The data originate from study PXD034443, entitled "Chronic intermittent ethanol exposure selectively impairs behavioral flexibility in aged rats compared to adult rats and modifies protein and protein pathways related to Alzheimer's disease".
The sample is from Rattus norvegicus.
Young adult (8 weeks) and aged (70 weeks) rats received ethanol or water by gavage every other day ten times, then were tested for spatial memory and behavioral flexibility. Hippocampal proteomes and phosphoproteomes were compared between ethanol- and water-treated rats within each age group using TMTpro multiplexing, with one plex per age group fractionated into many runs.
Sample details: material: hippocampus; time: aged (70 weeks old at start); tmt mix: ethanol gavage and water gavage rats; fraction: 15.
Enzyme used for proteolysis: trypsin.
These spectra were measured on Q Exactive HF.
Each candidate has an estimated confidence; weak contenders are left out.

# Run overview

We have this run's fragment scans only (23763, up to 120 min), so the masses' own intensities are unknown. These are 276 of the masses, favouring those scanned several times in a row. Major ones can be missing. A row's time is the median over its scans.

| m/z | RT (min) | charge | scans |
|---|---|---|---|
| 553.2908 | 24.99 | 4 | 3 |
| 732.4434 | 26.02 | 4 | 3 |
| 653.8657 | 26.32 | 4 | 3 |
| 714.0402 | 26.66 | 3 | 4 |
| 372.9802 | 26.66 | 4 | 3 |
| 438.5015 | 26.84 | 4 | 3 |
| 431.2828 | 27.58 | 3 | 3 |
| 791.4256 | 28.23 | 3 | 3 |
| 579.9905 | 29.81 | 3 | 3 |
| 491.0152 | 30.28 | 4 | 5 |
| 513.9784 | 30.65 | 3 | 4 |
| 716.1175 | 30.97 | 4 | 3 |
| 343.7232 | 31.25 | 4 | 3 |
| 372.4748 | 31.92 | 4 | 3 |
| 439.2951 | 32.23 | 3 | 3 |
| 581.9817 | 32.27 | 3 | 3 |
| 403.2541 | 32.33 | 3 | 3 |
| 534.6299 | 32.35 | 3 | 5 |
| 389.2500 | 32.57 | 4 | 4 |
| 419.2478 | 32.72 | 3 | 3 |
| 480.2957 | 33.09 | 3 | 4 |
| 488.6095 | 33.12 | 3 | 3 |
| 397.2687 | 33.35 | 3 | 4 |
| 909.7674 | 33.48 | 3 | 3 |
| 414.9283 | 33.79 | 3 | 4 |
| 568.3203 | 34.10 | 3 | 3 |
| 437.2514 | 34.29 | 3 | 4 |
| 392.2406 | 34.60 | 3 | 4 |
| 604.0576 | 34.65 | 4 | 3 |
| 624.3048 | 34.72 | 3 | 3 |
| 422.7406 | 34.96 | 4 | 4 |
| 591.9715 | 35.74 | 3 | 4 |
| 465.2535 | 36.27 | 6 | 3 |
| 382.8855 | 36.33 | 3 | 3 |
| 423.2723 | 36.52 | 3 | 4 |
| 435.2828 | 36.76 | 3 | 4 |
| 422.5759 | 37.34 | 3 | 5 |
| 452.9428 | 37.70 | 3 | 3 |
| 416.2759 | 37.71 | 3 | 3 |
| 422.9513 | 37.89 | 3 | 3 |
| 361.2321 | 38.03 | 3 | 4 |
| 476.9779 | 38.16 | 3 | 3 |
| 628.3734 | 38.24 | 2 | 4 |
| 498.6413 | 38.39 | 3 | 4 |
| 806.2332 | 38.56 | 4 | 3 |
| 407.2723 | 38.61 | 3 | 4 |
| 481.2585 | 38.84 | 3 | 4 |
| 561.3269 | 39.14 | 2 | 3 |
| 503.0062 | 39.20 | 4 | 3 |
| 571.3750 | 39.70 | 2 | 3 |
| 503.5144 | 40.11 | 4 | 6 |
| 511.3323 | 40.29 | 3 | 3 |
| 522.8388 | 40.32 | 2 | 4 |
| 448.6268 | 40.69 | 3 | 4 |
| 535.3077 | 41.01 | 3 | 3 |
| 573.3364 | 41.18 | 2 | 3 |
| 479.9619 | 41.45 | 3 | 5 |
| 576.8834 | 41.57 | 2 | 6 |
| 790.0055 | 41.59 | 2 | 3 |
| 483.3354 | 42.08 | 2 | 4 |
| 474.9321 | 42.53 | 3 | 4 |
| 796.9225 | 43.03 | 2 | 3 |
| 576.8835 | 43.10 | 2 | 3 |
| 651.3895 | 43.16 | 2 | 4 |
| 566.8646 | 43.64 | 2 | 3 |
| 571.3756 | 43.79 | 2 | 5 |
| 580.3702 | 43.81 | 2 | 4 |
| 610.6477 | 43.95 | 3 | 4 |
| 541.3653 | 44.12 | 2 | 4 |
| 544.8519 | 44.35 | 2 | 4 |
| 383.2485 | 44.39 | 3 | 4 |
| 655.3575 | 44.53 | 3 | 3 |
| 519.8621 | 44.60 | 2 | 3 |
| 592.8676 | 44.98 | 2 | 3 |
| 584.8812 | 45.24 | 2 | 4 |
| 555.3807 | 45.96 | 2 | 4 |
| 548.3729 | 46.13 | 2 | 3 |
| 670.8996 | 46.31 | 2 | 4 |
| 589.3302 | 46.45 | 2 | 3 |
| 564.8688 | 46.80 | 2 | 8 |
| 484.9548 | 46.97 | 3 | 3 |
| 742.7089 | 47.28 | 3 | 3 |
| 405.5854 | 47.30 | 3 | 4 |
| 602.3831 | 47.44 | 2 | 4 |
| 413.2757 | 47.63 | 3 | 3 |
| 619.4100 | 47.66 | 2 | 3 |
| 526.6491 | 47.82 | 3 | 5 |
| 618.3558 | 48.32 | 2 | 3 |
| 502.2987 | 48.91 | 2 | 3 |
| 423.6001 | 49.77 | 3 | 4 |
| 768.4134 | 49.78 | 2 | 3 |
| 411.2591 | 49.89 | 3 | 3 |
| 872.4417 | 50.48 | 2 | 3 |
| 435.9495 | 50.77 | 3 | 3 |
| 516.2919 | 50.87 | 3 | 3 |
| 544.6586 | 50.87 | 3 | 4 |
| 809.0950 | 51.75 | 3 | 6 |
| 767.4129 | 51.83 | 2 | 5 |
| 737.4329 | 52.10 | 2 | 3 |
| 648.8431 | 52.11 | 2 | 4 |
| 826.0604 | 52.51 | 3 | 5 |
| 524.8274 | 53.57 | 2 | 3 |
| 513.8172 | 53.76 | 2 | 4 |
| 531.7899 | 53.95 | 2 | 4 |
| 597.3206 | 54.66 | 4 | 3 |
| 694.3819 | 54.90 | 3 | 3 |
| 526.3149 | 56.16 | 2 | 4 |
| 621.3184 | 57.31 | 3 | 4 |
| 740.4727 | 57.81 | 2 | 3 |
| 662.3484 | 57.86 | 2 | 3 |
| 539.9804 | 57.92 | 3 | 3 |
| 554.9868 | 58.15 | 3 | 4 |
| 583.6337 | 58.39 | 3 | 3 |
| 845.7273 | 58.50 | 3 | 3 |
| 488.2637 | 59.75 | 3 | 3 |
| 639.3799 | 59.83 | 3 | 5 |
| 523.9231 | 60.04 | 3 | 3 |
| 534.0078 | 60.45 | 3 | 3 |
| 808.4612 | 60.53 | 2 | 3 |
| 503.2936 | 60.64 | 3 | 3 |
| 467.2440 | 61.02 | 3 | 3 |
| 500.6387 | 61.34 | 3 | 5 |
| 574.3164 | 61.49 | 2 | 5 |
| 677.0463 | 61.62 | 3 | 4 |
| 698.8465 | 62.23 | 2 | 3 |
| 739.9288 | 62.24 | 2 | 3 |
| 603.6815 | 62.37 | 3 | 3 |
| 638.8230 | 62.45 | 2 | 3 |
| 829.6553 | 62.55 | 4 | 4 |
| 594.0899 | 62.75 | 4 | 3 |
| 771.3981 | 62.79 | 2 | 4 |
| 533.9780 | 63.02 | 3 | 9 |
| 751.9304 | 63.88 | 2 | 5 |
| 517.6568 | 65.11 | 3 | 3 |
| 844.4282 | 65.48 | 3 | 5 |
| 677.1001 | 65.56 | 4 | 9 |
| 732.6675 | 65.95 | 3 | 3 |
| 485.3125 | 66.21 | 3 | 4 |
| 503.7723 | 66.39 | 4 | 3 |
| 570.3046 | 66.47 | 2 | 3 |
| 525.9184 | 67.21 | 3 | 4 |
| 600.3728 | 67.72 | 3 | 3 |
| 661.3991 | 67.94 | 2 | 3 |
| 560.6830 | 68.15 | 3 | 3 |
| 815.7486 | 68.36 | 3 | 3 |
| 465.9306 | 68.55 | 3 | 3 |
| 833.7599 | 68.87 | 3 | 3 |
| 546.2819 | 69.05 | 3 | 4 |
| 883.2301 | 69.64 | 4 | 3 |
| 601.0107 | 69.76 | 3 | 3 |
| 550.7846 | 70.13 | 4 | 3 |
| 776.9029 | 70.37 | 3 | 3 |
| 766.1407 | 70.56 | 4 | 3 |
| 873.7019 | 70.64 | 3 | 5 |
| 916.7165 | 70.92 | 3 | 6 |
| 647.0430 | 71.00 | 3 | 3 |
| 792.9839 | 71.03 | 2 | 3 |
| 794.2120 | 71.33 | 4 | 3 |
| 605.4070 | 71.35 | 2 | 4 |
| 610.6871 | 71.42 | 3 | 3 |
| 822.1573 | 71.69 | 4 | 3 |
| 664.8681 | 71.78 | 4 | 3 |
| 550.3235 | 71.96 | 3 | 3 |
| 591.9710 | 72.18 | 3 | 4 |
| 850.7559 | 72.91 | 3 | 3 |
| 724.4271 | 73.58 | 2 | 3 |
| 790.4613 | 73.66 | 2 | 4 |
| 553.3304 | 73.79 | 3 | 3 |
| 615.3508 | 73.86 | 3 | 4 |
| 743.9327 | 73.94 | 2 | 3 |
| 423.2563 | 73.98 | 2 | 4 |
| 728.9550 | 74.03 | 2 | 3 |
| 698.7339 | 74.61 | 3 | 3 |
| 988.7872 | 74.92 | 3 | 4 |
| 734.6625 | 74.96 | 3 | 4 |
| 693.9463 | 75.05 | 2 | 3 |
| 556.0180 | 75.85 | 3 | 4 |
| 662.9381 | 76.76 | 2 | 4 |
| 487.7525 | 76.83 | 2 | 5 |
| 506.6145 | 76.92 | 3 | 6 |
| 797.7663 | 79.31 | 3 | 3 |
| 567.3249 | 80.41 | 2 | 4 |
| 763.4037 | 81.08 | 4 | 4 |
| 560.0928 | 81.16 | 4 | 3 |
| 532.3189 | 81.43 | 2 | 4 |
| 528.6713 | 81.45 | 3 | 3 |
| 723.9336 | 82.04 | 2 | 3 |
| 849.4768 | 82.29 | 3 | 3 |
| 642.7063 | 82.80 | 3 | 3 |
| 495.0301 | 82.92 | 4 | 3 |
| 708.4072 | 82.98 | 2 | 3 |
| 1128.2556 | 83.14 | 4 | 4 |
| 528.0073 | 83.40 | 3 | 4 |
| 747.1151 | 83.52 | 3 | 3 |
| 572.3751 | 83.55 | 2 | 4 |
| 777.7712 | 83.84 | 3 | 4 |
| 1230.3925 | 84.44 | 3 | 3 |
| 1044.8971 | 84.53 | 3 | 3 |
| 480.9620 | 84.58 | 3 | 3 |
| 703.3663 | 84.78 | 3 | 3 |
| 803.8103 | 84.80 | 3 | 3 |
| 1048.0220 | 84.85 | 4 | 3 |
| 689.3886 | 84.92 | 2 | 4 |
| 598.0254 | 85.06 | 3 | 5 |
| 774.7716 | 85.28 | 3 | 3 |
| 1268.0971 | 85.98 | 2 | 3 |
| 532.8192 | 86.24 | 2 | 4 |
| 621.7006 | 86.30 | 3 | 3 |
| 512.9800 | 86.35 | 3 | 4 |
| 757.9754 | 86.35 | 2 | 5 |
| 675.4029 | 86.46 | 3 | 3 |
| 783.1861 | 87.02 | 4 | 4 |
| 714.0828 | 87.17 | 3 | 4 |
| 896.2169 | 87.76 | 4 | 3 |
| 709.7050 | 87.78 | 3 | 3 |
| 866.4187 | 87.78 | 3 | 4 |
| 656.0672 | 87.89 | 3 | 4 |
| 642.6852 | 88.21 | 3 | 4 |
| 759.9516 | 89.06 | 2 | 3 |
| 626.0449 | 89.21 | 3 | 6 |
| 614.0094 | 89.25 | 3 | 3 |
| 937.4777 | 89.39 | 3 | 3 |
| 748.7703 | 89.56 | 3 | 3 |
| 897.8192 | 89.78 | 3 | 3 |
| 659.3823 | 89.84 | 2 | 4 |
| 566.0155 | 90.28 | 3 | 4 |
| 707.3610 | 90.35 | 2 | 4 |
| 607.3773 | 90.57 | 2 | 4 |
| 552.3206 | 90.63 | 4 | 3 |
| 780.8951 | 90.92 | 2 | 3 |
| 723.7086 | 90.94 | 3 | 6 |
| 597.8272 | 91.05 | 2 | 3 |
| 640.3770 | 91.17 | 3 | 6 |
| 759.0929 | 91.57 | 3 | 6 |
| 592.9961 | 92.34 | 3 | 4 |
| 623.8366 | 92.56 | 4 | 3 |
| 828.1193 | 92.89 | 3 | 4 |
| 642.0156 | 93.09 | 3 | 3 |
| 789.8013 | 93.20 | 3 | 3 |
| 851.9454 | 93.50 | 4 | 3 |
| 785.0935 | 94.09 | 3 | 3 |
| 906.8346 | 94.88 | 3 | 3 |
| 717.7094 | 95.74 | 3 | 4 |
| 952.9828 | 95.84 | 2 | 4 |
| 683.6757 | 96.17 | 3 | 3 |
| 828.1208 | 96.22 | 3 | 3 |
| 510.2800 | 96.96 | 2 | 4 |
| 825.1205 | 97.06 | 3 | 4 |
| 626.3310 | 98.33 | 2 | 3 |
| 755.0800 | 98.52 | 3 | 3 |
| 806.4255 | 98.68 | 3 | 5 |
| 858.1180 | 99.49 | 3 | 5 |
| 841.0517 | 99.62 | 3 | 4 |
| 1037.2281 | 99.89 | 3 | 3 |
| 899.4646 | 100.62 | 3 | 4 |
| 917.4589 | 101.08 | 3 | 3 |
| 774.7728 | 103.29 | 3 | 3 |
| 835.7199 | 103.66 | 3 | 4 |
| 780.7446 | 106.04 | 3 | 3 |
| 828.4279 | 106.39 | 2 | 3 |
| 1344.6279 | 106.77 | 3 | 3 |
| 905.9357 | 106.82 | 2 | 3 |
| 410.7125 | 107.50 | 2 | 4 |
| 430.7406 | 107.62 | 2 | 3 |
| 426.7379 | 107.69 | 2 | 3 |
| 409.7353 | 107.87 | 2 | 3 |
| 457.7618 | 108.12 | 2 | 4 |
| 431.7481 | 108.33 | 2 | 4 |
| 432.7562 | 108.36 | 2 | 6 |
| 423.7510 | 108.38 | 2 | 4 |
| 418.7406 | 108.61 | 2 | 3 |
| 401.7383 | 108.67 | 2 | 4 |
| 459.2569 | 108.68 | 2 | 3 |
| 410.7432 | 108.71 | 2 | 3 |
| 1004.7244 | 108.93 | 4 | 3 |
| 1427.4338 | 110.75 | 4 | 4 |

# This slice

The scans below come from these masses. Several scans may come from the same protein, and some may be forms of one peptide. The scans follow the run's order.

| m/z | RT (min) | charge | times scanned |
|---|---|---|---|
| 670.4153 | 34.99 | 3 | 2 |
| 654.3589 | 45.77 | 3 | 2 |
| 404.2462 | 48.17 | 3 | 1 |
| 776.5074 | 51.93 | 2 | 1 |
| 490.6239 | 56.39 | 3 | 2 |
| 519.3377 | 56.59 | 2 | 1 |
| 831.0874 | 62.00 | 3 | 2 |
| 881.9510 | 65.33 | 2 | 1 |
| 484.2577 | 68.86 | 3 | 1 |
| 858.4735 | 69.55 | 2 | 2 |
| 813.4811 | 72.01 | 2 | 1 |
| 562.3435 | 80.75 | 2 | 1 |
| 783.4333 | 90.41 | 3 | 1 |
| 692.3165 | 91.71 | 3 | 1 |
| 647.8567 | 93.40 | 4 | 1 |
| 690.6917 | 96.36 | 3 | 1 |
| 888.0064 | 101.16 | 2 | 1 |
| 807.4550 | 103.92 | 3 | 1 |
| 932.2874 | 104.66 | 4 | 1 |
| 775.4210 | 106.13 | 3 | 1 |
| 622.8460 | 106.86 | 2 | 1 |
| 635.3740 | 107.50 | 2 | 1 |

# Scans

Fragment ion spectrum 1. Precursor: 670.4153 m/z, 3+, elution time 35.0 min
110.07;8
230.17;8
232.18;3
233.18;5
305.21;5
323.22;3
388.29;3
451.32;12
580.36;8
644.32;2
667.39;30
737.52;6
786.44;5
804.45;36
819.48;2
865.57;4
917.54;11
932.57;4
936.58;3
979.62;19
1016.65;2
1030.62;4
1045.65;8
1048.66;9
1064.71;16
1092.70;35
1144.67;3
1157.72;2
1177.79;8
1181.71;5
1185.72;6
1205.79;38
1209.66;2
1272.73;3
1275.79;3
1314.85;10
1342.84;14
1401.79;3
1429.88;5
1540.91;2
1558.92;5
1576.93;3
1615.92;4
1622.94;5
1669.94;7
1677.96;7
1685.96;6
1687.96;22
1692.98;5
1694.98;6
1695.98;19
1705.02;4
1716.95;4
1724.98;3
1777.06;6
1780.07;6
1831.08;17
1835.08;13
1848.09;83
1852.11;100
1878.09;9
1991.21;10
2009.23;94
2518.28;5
Interpretation: [TMTpro]-K[TMTpro]QNLLHSEK[TMTpro], 99%
Peak annotations: 2009.23 prec, 1205.79 b5, 804.45 y4, 1092.70 b4, 667.39 y3, 979.62 b3, 1064.71 a4, 1342.84 b6, 451.32 y1, 917.54 y5, 1314.85 a6, 110.07 Imm-H, 580.36 y2, 1177.79 a5, 737.52 b1, 1558.92 b8, 1429.88 b7, 305.21 tag ion, 786.44 y4-H2O, 1030.62 y6, 865.57 b2, 1144.67 y7, 1272.73 y8, 1540.91 b8-H2O

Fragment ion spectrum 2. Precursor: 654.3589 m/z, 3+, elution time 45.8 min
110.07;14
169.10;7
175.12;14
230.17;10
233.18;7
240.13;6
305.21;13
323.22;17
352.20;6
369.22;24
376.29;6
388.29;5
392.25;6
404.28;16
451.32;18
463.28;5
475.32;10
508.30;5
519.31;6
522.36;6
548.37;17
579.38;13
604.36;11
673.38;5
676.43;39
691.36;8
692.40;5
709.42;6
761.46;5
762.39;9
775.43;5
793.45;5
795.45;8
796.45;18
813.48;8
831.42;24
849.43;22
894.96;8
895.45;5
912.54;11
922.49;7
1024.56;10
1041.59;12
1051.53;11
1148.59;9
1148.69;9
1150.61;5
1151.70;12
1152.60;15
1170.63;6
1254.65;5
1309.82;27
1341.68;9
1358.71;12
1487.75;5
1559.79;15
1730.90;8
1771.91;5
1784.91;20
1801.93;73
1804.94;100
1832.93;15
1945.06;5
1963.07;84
Interpretation: [TMTpro]-VAESTEEVSSLRPPR, 90%
Peak annotations: 369.22 y3, 404.28 b1, 1152.60 y10-NH3, 175.12 y1, 305.21 tag ion, 604.36 b3, 475.32 b2, 795.45 y7-NH3, 352.20 y3-NH3, 376.29 a1, 508.30 y4-NH3, 673.38 b4-H2O

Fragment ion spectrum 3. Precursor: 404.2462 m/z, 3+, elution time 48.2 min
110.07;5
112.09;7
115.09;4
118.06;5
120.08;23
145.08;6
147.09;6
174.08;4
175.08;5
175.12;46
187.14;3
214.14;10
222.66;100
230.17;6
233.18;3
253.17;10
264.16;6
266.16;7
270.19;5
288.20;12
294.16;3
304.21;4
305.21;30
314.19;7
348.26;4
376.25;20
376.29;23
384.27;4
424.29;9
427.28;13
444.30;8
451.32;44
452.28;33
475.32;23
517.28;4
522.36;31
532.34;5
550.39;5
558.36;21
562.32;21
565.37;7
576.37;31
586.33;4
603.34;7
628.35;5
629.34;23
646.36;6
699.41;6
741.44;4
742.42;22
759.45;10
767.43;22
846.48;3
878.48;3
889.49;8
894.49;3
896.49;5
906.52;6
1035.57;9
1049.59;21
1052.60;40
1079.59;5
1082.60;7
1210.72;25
Interpretation: [TMTpro]-FLSDLRR, 90%
Peak annotations: 222.66 y3(2+), 175.12 y1, 452.28 b1, 305.21 tag ion, 1210.72 prec, 120.08 Imm-F, 629.34 y5-NH3, 767.43 b4, 742.42 y6-NH3, 427.28 y3-NH3, 759.45 y6, 214.14 y3-NH3(2+), 424.29 a1, 444.30 y3, 112.09 Imm-R-NH3, 565.37 b2, 314.19 y2-NH3, 646.36 y5, 270.19 int(LR), 628.35 y5-H2O, 741.44 y6-H2O

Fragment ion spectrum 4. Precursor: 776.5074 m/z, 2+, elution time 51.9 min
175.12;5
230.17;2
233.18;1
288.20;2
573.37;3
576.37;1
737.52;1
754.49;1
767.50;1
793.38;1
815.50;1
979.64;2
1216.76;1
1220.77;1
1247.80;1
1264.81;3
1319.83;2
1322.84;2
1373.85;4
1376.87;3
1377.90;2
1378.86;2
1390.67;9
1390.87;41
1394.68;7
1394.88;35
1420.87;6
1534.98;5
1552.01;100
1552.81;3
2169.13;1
Interpretation: [TMTpro]-K[TMTpro]LEATLIR, 90%
Peak annotations: 1552.01 prec, 175.12 y1, 1264.81 b6, 573.37 y5, 288.20 y2, 1377.90 b7, 979.64 b3, 576.37 b5(2+), 815.50 y7, 737.52 b1, 767.50 prec-H2O(2+)

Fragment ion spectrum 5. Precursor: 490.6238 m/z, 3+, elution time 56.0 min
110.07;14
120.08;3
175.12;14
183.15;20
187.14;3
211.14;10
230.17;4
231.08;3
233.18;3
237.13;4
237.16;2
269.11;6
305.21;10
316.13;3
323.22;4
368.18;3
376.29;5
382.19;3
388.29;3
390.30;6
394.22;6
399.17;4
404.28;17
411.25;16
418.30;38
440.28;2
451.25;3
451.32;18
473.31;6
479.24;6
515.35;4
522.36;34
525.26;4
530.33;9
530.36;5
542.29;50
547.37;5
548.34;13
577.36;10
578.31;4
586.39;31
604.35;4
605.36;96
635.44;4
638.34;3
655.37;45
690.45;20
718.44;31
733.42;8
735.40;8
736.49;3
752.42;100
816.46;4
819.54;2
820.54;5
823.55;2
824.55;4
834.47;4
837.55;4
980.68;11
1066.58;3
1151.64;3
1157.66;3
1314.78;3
Interpretation: [TMTpro]-VSGGLPLMHVR, 99%
Peak annotations: 752.42 y6, 605.36 b4, 542.29 y4, 655.37 y5, 718.44 b5, 183.15 int(LP-CO), 690.45 a5, 404.28 b1, 411.25 y3, 110.07 Imm-H, 175.12 y1, 548.34 b3, 577.36 a4, 305.21 tag ion, 211.14 int(LP), 530.33 b3-H2O, 735.40 y6-NH3, 479.24 int(PLMH), 394.22 y3-NH3, 269.11 int(MH), 473.31 b2-H2O, 376.29 a1, 525.26 y4-NH3, 578.31 int(PLMHV), 237.13 int(HV), 1066.58 y10, 382.19 int(LMH), 638.34 y5-NH3, 368.18 int(MHV)

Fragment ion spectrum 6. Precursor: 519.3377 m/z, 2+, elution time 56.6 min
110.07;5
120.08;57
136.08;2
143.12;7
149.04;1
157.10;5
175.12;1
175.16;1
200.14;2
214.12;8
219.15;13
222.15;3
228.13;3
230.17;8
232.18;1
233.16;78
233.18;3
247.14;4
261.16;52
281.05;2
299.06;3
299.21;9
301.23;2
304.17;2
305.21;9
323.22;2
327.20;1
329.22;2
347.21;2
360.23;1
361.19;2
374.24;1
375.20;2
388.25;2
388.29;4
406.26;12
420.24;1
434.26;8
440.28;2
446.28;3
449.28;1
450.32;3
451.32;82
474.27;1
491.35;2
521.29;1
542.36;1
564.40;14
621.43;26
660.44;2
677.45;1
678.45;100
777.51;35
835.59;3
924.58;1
Interpretation: LFVGGIK[TMTpro], 85%; else IFVGGIK[TMTpro], 5%; else LFVGGLK[TMTpro], 5%
Peak annotations under the best match: 678.45 y4, 451.32 y1, 233.16 a2, 120.08 Imm-F, 261.16 b2, 777.51 y5, 621.43 y3, 564.40 y2, 219.15 int(FV-CO), 305.21 tag ion, 214.12 int(VGG), 157.10 int(VG), 247.14 int(FV), 228.13 int(GGI), 446.28 a5, 304.17 int(FVG), 660.44 y4-H2O, 361.19 int(FVGG), 327.20 int(VGGI), 360.23 b3, 924.58 y6, 474.27 b5

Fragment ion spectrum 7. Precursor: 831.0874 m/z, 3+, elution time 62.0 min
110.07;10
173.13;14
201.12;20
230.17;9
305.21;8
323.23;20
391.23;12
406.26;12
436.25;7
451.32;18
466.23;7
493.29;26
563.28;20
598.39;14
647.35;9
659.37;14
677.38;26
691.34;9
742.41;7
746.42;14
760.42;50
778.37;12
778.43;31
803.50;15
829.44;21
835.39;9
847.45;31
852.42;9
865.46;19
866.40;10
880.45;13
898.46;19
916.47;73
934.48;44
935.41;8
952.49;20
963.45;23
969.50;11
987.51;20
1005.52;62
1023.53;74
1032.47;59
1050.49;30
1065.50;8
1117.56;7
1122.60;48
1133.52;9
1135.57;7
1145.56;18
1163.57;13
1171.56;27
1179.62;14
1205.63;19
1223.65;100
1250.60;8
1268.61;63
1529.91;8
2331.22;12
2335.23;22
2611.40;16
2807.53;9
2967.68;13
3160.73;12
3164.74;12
Interpretation: [TMTpro]-TSPSTSSAVTPPPVGN[Deamidated]QSGQSIS, 65%; else [TMTpro]-TSPSTSSAVTPPPVGNQ[Deamidated]SGQSIS, 10%; else [TMTpro]-TSPSTSSAVTPPPVGNQSGQ[Deamidated]SIS, 10%
Peak annotations under the best match: 1223.65 b10, 1023.53 b8, 1268.61 y13, 1005.52 b8-H2O, 760.42 b5-H2O, 1122.60 b9, 934.48 b7-H2O, 847.45 b6-H2O, 778.43 b5, 1171.56 y12, 493.29 b2, 677.38 b4, 952.49 b7, 563.28 int(PPPVGN[Deamidated]), 201.12 y2-H2O, 865.46 b6, 1205.63 b10-H2O, 659.37 b4-H2O, 406.26 b1, 391.23 int(PPPV), 305.21 tag ion, 1250.60 y13-H2O, 466.23 int(PPVGN[Deamidated])

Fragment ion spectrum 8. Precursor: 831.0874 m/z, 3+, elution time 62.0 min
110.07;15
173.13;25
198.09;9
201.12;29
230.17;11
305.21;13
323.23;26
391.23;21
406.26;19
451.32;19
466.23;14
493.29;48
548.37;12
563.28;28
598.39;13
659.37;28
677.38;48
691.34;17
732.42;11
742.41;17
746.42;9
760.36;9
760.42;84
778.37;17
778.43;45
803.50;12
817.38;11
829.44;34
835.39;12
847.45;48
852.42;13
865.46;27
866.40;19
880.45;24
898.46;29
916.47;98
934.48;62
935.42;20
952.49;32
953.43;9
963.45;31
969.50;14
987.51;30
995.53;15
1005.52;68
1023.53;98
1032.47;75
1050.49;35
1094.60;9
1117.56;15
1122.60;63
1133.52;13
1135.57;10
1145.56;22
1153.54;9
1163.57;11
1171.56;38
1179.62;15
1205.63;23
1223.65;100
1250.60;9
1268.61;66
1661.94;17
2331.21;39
Interpretation: [TMTpro]-TSPSTSSAVTPPPVGN[Deamidated]QSGQSIS, 65%; else [TMTpro]-TSPSTSSAVTPPPVGNQ[Deamidated]SGQSIS, 10%; else [TMTpro]-TSPSTSSAVTPPPVGNQSGQ[Deamidated]SIS, 10%
Peak annotations under the best match: 1223.65 b10, 1023.53 b8, 760.42 b5-H2O, 1005.52 b8-H2O, 1268.61 y13, 1122.60 b9, 934.48 b7-H2O, 493.29 b2, 677.38 b4, 847.45 b6-H2O, 778.43 b5, 1171.56 y12, 952.49 b7, 201.12 y2-H2O, 659.37 b4-H2O, 563.28 int(PPPVGN[Deamidated]), 865.46 b6, 1205.63 b10-H2O, 391.23 int(PPPV), 406.26 b1, 995.53 a8, 466.23 int(PPVGN[Deamidated]), 305.21 tag ion, 1153.54 y12-H2O, 1094.60 a9, 1250.60 y13-H2O

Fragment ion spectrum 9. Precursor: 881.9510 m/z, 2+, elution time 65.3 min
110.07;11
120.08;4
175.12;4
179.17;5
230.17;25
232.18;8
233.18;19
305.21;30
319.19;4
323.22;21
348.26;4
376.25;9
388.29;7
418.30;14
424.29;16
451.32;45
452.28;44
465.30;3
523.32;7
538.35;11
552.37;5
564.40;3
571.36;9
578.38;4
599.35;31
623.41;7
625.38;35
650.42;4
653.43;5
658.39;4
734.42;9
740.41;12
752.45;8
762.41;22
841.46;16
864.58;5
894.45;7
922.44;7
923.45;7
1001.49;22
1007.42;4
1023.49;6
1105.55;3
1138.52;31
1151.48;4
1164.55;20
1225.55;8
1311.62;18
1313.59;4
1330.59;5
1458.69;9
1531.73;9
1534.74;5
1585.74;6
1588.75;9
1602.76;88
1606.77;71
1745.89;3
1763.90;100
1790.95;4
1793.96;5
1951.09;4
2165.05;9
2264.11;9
Interpretation: [TMTpro]-FFYC[Carbamidomethyl]TDSSK[TMTpro], 99%
Peak annotations: 451.32 y1, 452.28 b1, 625.38 y3, 1138.52 b6, 599.35 b2, 305.21 tag ion, 762.41 b3, 1001.49 y6, 1164.55 y7, 1311.62 y8, 841.46 y5, 424.29 a1, 740.41 y4, 538.35 y2, 734.42 a3, 571.36 a2, 1225.55 b7, 894.45 a4, 923.45 b4+i, 922.44 b4, 1023.49 b5, 120.08 Imm-F

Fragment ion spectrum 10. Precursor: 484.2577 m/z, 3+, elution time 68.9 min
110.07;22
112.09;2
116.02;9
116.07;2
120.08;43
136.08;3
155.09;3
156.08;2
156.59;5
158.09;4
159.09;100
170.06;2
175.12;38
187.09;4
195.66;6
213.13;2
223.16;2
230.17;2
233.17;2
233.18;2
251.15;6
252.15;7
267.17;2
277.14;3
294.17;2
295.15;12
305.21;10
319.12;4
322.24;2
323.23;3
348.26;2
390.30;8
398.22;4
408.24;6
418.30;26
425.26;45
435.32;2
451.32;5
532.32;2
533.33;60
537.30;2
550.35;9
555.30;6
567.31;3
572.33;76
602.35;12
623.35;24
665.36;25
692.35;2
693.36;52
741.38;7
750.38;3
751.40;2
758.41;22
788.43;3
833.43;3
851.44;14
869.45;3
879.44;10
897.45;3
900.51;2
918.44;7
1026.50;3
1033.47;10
Interpretation: [TMTpro]-IDC[Carbamidomethyl]WFLHR, 99%
Peak annotations: 159.09 Imm-W, 572.33 y4, 533.33 b2, 693.36 b3, 425.26 y3, 120.08 Imm-F, 175.12 y1, 418.30 b1, 665.36 a3, 758.41 y5, 110.07 Imm-H, 851.44 a4, 295.15 y2-NH3, 879.44 b4, 1033.47 y7, 305.21 tag ion, 390.30 a1, 918.44 y6, 741.38 y5-NH3, 555.30 y4-NH3, 251.15 int(LH), 408.24 y3-NH3, 156.59 y2(2+), 398.22 int(FLH), 158.09 y1-NH3, 1026.50 b5, 213.13 y3(2+), 294.17 y2-H2O, 223.16 int(LH-CO), 112.09 Imm-R-NH3

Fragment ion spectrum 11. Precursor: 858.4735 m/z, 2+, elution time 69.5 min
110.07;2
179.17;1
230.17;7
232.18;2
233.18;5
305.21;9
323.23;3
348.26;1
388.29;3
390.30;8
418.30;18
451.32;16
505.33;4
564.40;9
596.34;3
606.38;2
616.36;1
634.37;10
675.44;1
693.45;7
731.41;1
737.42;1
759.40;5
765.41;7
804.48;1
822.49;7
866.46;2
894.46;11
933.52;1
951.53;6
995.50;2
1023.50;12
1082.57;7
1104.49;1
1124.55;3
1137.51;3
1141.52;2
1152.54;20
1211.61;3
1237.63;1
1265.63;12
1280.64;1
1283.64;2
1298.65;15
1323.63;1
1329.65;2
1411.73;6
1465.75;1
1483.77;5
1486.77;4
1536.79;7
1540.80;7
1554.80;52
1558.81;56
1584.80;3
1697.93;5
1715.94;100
Interpretation: [TMTpro]-ISEMEEELK[TMTpro], 99%
Peak annotations: 1715.94 prec, 1152.54 b7, 418.30 b1, 451.32 y1, 1298.65 y8, 1265.63 b8, 1023.50 b6, 894.46 b5, 634.37 b3, 564.40 y2, 305.21 tag ion, 390.30 a1, 693.45 y3, 822.49 y4, 1082.57 y6, 765.41 b4, 951.53 y5, 505.33 b2, 1211.61 y7, 1124.55 a7, 866.46 a5, 995.50 a6, 606.38 a3, 737.42 a4, 1237.63 a8, 1280.64 y8-H2O, 804.48 y4-H2O, 616.36 b3-H2O, 933.52 y5-H2O, 675.44 y3-H2O

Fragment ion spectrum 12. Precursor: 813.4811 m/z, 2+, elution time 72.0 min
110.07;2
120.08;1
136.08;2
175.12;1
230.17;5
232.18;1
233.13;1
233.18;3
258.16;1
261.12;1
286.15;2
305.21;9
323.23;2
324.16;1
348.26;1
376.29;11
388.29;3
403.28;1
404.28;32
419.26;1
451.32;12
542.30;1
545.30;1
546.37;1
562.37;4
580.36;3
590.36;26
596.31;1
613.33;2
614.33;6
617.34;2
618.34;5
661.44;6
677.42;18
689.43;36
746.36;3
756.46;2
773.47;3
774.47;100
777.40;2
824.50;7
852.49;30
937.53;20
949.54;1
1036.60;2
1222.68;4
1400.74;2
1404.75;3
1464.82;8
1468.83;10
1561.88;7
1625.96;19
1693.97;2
Interpretation: [TMTpro]-VWVYPPEK[TMTpro], 99%
Peak annotations: 774.47 y4, 689.43 b3, 404.28 b1, 852.49 b4, 590.36 b2, 937.53 y5, 1625.96 prec, 677.42 y3, 451.32 y1, 376.29 a1, 305.21 tag ion, 824.50 a4, 661.44 a3, 1222.68 y7, 562.37 a2, 580.36 y2, 1036.60 y6, 136.08 Imm-Y, 756.46 y4-H2O, 286.15 int(WV), 233.13 int(YP-CO), 949.54 b5, 258.16 int(WV-CO), 324.16 int(PPE), 261.12 int(YP)

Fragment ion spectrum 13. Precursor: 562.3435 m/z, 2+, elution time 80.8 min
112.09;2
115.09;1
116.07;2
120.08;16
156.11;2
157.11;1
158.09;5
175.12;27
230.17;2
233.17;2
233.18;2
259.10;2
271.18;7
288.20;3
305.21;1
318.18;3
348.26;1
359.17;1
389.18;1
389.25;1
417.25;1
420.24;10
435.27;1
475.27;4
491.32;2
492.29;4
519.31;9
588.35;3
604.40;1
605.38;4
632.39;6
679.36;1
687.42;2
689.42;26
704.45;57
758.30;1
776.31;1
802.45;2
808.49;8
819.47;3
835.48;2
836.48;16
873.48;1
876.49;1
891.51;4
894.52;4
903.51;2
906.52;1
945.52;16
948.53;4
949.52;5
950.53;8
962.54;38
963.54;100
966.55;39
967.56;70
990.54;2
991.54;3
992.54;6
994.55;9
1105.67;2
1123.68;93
Interpretation: [TMTpro]-DVLGFLR, 99%
Peak annotations: 1123.68 prec, 704.45 y6, 175.12 y1, 689.42 b4, 836.48 b5, 120.08 Imm-F, 420.24 b1, 519.31 b2, 808.49 a5, 271.18 y2-NH3, 632.39 b3, 158.09 y1-NH3, 605.38 y5, 475.27 y4-NH3, 492.29 y4, 588.35 y5-NH3, 288.20 y2, 318.18 int(LGF), 112.09 Imm-R-NH3, 687.42 y6-NH3, 491.32 a2, 435.27 y3, 305.21 tag ion, 157.11 y1-H2O, 417.25 int(VLGF), 604.40 a3

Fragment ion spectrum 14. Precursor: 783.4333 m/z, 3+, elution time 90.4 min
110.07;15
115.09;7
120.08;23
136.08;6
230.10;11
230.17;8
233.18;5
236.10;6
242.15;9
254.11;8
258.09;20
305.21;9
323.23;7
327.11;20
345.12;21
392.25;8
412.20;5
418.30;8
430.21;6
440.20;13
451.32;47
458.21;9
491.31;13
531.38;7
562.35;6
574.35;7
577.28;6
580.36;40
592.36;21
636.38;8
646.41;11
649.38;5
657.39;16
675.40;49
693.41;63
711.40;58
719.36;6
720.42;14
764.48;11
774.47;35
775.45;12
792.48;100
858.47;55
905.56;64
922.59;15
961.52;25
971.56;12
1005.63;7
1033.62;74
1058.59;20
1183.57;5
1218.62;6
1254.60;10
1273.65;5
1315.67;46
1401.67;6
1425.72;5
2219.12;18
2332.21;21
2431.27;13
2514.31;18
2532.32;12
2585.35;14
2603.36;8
Interpretation: [TMTpro]-SVTTVLQPC[Carbamidomethyl]SLFMEK[TMTpro], 99%
Peak annotations: 792.48 b5, 1033.62 b7, 905.56 b6, 693.41 b4, 711.40 y3, 858.47 y4, 675.40 b4-H2O, 451.32 y1, 1315.67 y8, 580.36 y2, 774.47 b5-H2O, 120.08 Imm-F, 592.36 b3, 345.12 int(PC[Carbamidomethyl]S), 1058.59 y6, 327.11 int(PC[Carbamidomethyl]S-H2O), 258.09 int(PC[Carbamidomethyl]), 491.31 b2, 971.56 y5, 764.48 a5, 230.10 int(PC[Carbamidomethyl]-CO), 242.15 int(LQ), 305.21 tag ion, 458.21 int(PC[Carbamidomethyl]SL), 392.25 b1, 1005.63 a7, 574.35 b3-H2O, 1218.62 y7, 562.35 y2-H2O, 1425.72 y9-H2O

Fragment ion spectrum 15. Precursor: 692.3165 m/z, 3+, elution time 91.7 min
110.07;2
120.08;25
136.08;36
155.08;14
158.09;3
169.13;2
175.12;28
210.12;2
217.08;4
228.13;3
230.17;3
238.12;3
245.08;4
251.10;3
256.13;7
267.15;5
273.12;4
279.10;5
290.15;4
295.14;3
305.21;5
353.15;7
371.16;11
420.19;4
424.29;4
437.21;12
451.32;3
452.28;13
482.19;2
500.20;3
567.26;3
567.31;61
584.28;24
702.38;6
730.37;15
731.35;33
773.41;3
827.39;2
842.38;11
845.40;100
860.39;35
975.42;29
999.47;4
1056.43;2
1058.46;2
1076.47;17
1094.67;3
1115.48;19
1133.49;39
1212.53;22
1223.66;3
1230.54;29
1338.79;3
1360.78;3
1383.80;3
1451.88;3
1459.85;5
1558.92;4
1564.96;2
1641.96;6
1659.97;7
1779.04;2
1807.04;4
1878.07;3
Interpretation: [TMTpro]-FDYDPGTDEFFFDR, 99%
Peak annotations: 845.40 b4, 567.31 b2, 1133.49 y9, 136.08 Imm-Y, 860.39 y6, 731.35 y5, 975.42 y7, 1230.54 y10, 175.12 y1, 120.08 Imm-F, 584.28 y4, 1212.53 y10-H2O, 1115.48 y9-H2O, 1076.47 y8, 730.37 b3, 155.08 int(PG), 452.28 b1, 437.21 y3, 371.16 int(DPGT), 842.38 y6-H2O, 256.13 int(PGT), 702.38 a3, 279.10 int(DY), 305.21 tag ion, 267.15 int(FF-CO), 420.19 y3-NH3, 290.15 y2, 999.47 b6, 424.29 a1, 273.12 y2-NH3, 245.08 int(DE), 217.08 int(TD), 251.10 int(DY-CO), 500.20 int(PGTDE), 238.12 int(PGT-H2O), 158.09 y1-NH3, 295.14 int(FF), 827.39 b4-H2O, 1058.46 y8-H2O

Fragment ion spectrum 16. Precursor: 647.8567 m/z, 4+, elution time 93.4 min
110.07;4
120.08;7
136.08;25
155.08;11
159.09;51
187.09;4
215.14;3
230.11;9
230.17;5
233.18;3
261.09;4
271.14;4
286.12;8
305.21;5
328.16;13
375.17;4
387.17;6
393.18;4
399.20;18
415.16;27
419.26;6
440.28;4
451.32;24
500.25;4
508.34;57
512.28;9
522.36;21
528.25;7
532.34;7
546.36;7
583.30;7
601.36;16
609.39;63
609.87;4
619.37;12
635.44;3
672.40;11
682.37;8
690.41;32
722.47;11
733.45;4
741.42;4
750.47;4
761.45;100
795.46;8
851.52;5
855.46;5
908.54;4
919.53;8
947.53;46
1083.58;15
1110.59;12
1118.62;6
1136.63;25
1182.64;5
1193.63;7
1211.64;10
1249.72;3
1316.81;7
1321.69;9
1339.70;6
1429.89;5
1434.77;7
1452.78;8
Interpretation: [TMTpro]-NLSAAWYTQIPGMEITGK[TMTpro], 99%
Peak annotations: 761.45 b5, 609.39 y3, 508.34 y2, 159.09 Imm-W, 947.53 b6, 690.41 b4, 415.16 int(PGME), 1136.63 y8, 136.08 Imm-Y, 451.32 y1, 601.36 b3-H2O, 619.37 b3, 1110.59 b7, 155.08 int(PG), 672.40 b4-H2O, 722.47 y4, 1211.64 b8, 230.11 int(TQ), 1321.69 b9-H2O, 286.12 int(PGM), 1452.78 b10, 919.53 a6, 528.25 int(PGMEI), 1434.77 b10-H2O, 532.34 b2, 1193.63 b8-H2O, 419.26 b1, 1339.70 b9, 1118.62 y8-H2O, 305.21 tag ion, 851.52 y5, 375.17 int(YTQ-H2O), 393.18 int(YTQ), 733.45 a5, 261.09 int(ME), 1249.72 y9, 215.14 int(IT)

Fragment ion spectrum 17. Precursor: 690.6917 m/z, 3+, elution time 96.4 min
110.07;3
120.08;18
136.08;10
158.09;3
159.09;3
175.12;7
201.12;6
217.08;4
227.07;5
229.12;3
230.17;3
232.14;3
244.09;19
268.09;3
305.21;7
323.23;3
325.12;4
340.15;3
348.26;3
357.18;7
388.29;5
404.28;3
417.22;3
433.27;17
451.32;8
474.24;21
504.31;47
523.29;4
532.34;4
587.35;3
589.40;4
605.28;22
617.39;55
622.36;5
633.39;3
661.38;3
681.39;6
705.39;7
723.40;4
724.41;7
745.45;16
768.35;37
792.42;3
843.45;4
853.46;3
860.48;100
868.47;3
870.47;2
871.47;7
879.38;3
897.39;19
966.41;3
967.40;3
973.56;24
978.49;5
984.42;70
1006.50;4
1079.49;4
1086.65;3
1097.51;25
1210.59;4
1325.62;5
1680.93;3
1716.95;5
Interpretation: [TMTpro]-QALQDLLSEYMGNAGR, 99%
Peak annotations: 860.48 b5, 984.42 y9, 617.39 b3, 504.31 b2, 768.35 y7, 1097.51 y10, 973.56 b6, 605.28 y6, 474.24 y5, 244.09 int(QD), 897.39 y8, 433.27 b1, 745.45 b4, 136.08 Imm-Y, 305.21 tag ion, 357.18 int(LQD), 175.12 y1, 201.12 int(LS), 1325.62 y12, 1210.59 y11, 843.45 b5-NH3, 589.40 a3, 1079.49 y10-H2O, 217.08 int(SE), 1086.65 b7, 879.38 y8-H2O, 232.14 y2, 417.22 y4, 966.41 y9-H2O, 158.09 y1-NH3, 229.12 int(DL), 967.40 y9-NH3

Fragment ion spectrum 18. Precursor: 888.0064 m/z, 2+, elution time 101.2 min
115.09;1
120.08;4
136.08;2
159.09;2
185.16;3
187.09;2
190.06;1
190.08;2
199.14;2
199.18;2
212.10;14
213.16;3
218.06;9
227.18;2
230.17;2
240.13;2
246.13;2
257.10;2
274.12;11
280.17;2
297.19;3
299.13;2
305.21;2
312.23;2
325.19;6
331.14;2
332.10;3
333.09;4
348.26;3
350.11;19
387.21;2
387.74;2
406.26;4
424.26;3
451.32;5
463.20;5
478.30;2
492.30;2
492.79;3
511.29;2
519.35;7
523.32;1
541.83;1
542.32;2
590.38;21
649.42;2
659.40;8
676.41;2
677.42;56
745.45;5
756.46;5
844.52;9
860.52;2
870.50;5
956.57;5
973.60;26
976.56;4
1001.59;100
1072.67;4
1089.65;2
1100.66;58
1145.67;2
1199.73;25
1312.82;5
Interpretation: [TMTpro]-TLASPNIVVILC[Carbamidomethyl]GN, 99%
Peak annotations: 1001.59 b7, 1100.66 b8, 677.42 b4, 973.60 a7, 1199.73 b9, 590.38 b3, 350.11 y3, 212.10 int(PN), 274.12 int(LC[Carbamidomethyl]), 218.06 int(C[Carbamidomethyl]G), 659.40 b4-H2O, 519.35 b2, 325.19 int(PNI), 1312.82 b10, 463.20 y4, 870.50 b6-H2O, 756.46 b5-H2O, 406.26 b1, 1072.67 a8, 333.09 y3-NH3, 332.10 y3-H2O, 213.16 int(IV), 424.26 int(PNIV), 185.16 int(IV-CO), 246.13 int(LC[Carbamidomethyl]-CO), 331.14 int(LC[Carbamidomethyl]G), 305.21 tag ion, 649.42 a4, 387.21 int(ILC[Carbamidomethyl]), 227.18 int(IL), 312.23 int(IVV), 299.13 int(SPN), 190.08 y2, 199.14 int(VV), 199.18 int(IL-CO), 190.06 int(C[Carbamidomethyl]G-CO), 523.32 int(PNIVV)

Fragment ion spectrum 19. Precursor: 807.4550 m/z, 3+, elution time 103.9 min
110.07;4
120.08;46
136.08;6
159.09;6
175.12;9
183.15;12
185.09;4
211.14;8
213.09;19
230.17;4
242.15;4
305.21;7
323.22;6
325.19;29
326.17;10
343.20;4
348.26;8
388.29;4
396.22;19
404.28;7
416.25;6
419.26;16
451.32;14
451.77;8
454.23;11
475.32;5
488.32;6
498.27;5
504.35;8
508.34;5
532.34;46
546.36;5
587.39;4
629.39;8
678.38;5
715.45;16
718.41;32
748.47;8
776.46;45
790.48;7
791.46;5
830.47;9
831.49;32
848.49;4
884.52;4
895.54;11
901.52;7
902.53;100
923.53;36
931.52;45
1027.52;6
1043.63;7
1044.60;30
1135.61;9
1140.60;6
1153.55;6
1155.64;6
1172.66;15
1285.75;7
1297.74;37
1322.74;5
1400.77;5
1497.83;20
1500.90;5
Interpretation: [TMTpro]-NIPFFPDLQITDQVSLLR, 99%
Peak annotations: 120.08 Imm-F, 532.34 b2, 776.46 b4, 931.52 y8, 923.53 b5, 1044.60 y9, 325.19 int(QIT-H2O), 1497.83 y13, 213.09 int(PD), 715.45 y6, 419.26 b1, 1172.66 y10, 183.15 int(IP-CO), 454.23 int(PDLQ), 895.54 a5, 326.17 int(PDL), 1135.61 b7, 175.12 y1, 830.47 y7, 748.47 a4, 504.35 a2, 629.39 b3, 211.14 int(IP), 1285.75 y11, 305.21 tag ion, 488.32 y4, 1155.64 y10-NH3, 1400.77 y12, 587.39 y5, 343.20 int(QIT), 185.09 int(PD-CO), 242.15 int(LQ)

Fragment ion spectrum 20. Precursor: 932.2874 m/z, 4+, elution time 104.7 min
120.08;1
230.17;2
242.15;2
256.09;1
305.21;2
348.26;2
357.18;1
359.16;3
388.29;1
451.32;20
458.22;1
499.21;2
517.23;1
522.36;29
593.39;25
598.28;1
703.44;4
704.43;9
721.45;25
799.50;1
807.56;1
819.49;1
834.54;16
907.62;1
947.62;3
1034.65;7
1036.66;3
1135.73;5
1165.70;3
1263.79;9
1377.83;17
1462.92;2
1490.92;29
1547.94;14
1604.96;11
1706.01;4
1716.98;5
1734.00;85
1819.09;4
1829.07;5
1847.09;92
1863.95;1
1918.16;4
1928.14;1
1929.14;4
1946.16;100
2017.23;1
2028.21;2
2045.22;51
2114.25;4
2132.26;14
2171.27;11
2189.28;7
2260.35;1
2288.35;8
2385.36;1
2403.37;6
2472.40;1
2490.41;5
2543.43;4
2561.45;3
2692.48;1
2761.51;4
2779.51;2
Interpretation: [TMTpro]-VK[TMTpro]AEVQNLGGELVVSGVDSAMSLIQAAK[TMTpro], 98%
Peak annotations: 1946.16 b13, 1847.09 b12, 1734.00 b11, 2045.22 b14, 522.36 y2, 1490.92 b8, 721.45 y4, 593.39 y3, 451.32 y1, 1377.83 b7, 834.54 y5, 1547.94 b9, 2132.26 b15, 2171.27 b16-H2O, 1604.96 b10, 1263.79 b6, 704.43 y4-NH3, 2288.35 b17, 2189.28 b16, 1034.65 y7, 2403.37 b18, 1135.73 b5, 1829.07 b12-H2O, 1716.98 b11-NH3, 2490.41 b19, 2114.25 b15-H2O, 703.44 y4-H2O, 1918.16 a13, 1929.14 b13-NH3, 2761.51 b22-H2O, 2543.43 b20-H2O, 1706.01 a11, 1819.09 a12, 947.62 y6, 359.16 int(SGVD), 1036.66 b4, 2561.45 b20, 1165.70 y8, 2028.21 b14-NH3, 1462.92 a8, 305.21 tag ion, 242.15 int(IQ), 2779.51 b22, 2260.35 a17, 1928.14 b13-H2O, 2385.36 b18-H2O, 907.62 b3, 2472.40 b19-H2O, 2017.23 a14, 357.18 int(EVQ), 2692.48 b21

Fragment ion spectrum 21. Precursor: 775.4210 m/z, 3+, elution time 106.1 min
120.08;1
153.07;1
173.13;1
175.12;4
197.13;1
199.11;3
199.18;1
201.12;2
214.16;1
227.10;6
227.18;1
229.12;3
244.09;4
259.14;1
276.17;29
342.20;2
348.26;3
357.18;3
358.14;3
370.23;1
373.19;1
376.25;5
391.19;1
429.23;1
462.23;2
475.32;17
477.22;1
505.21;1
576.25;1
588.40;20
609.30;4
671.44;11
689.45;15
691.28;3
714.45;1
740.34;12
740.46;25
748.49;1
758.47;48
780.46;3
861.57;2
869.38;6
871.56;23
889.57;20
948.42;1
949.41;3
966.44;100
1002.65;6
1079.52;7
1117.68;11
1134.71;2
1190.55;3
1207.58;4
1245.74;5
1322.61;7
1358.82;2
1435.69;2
Interpretation: [TMTpro]-AVITSLLDQIPEMFADTR, 99%
Peak annotations: 966.44 y8, 758.47 b5-H2O, 276.17 y2, 871.56 b6-H2O, 889.57 b6, 588.40 b3, 475.32 b2, 689.45 b4, 740.34 y6, 671.44 b4-H2O, 1117.68 b8, 1322.61 y11, 1079.52 y9, 1002.65 b7, 227.10 int(PE), 869.38 y7, 376.25 b1, 1245.74 b9, 244.09 int(DQ), 1207.58 y10, 609.30 y5, 175.12 y1, 949.41 y8-NH3, 357.18 int(LDQ), 358.14 int(PEM), 1190.55 y10-NH3, 229.12 int(LD), 199.11 int(PE-CO), 348.26 a1, 691.28 int(PEMFAD), 861.57 a6, 201.12 int(SL), 1435.69 y12, 1358.82 b10, 462.23 y4, 342.20 int(LLD), 948.42 y8-H2O, 505.21 int(PEMF), 429.23 int(SLLD), 120.08 Imm-F, 576.25 int(PEMFA), 391.19 y3, 199.18 int(LL-CO), 373.19 y3-H2O, 227.18 int(LL), 173.13 int(SL-CO), 259.14 y2-NH3

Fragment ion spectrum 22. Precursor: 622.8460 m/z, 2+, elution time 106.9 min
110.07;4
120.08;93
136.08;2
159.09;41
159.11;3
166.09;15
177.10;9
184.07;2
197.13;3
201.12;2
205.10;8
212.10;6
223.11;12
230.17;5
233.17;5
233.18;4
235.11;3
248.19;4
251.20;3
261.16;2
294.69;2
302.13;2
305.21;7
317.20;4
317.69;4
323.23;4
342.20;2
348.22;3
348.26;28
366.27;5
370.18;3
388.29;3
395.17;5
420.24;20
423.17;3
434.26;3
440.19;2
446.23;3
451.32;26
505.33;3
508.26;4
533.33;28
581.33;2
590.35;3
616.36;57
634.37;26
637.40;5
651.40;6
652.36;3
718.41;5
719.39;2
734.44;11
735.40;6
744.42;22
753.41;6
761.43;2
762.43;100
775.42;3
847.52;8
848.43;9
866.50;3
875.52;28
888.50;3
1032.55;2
Interpretation: [TMTpro]-DLTQLFGF, 99%
Peak annotations: 762.43 b4, 120.08 Imm-F, 616.36 b3-H2O, 875.52 b5, 533.33 b2, 634.37 b3, 744.42 b4-H2O, 420.24 b1, 166.09 y1, 223.11 y2, 734.44 a4, 847.52 a5, 205.10 y2-H2O, 305.21 tag ion, 233.17 int(LF-CO), 370.18 y3, 505.33 a2, 261.16 int(LF)

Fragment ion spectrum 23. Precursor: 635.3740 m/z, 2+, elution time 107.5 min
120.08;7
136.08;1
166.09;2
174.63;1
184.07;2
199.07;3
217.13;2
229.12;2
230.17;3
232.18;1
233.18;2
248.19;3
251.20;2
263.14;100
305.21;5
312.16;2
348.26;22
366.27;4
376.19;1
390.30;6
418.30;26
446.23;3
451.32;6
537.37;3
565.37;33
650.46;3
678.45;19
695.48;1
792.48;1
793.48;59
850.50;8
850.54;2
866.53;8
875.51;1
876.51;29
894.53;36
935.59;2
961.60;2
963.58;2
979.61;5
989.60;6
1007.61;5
Interpretation: [TMTpro]-LFLDTLPF, 99%
Peak annotations: 263.14 y2, 793.48 b4, 894.53 b5, 565.37 b2, 876.51 b5-H2O, 418.30 b1, 678.45 b3, 866.53 a5, 120.08 Imm-F, 390.30 a1, 989.60 b6-H2O, 979.61 a6, 1007.61 b6, 305.21 tag ion, 537.37 a2, 650.46 a3, 166.09 y1, 229.12 int(LD), 376.19 int(FLD)

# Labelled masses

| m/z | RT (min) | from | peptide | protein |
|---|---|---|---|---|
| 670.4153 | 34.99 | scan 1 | [TMTpro]-K[TMTpro]QNLLHSEK[TMTpro] | Ppp1r12a |
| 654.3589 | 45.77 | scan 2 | [TMTpro]-VAESTEEVSSLRPPR | Vps13c |
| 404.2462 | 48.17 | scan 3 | [TMTpro]-FLSDLRR | Sec24c |
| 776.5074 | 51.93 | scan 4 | [TMTpro]-K[TMTpro]LEATLIR | Dpp7 |
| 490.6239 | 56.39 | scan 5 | [TMTpro]-VSGGLPLMHVR | Vps13c |
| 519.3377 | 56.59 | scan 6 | LFVGGIK[TMTpro] | Hnrnpa3 (or a close relative) |
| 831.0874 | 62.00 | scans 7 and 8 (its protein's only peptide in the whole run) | [TMTpro]-TSPSTSSAVTPPPVGN[Deamidated]QSGQSIS (uncertain) | Atp2b4, if the peptide is right (rests on one peptide) |
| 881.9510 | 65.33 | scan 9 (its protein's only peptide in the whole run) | [TMTpro]-FFYC[Carbamidomethyl]TDSSK[TMTpro] | Cacna1e (rests on one peptide) |
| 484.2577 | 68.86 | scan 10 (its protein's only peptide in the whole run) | [TMTpro]-IDC[Carbamidomethyl]WFLHR | Cad (rests on one peptide) |
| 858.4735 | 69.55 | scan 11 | [TMTpro]-ISEMEEELK[TMTpro] | Ppp1r12a |
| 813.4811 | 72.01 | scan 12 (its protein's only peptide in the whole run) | [TMTpro]-VWVYPPEK[TMTpro] | Hpx (rests on one peptide) |
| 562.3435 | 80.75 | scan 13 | [TMTpro]-DVLGFLR | Kcnc3 (or a close relative) |
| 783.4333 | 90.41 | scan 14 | [TMTpro]-SVTTVLQPC[Carbamidomethyl]SLFMEK[TMTpro] | Vps13c |
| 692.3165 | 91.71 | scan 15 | [TMTpro]-FDYDPGTDEFFFDR | Kcnc3 |
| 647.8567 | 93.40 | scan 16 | [TMTpro]-NLSAAWYTQIPGMEITGK[TMTpro] | Vps13c |
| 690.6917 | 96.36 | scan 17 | [TMTpro]-QALQDLLSEYMGNAGR | Ctnna1 |
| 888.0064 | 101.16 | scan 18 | [TMTpro]-TLASPNIVVILC[Carbamidomethyl]GN | Rab4b |
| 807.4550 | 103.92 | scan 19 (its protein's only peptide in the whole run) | [TMTpro]-NIPFFPDLQITDQVSLLR | Nr2f1 (rests on one peptide) |
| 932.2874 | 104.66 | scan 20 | [TMTpro]-VK[TMTpro]AEVQNLGGELVVSGVDSAMSLIQAAK[TMTpro] | Ctnna1 |
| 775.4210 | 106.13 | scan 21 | [TMTpro]-AVITSLLDQIPEMFADTR | Sec24c |
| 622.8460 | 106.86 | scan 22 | [TMTpro]-DLTQLFGF | Dpp7 |
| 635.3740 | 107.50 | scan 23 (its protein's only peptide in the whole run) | [TMTpro]-LFLDTLPF | Nr4a2 (or a close relative) (rests on one peptide) |

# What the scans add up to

- Scans 1 and 11: 2 peptides of Protein phosphatase 1 regulatory subunit 12A (Ppp1r12a, Q10728). These scans cover residues 286-294 and 996-1004 of its 1032 residues.
- Scans 2, 5, 14 and 16: 4 peptides of Vacuolar protein sorting 13 homolog C (Vps13c, A0A8I5ZMR7). These scans cover residues 782-792, 1819-1836, 2141-2155 and 3556-3570 of its 3718 residues.
- Scans 3 and 21: 2 peptides of SEC24 homolog C, COPII coat complex component (Sec24c, A0A0G2K626). These scans cover residues 620-637 and 759-765 of its 1118 residues.
- Scans 4 and 22: 2 peptides of Dipeptidyl peptidase 2 (Dpp7, Q9EPB1). These scans cover residues 264-271 and 473-480 of its 500 residues.
- Scans 13 and 15: 2 peptides of Voltage-gated potassium channel KCNC3 (Kcnc3, Q01956). These scans cover residues 128-141 and 409-415 of its 889 residues. 1 of the peptides could also come from a close relative.
- Scans 17 and 20: 2 peptides of Catenin alpha-1 (Ctnna1, Q5U302). These scans cover residues 358-373 and 812-839 of its 922 residues.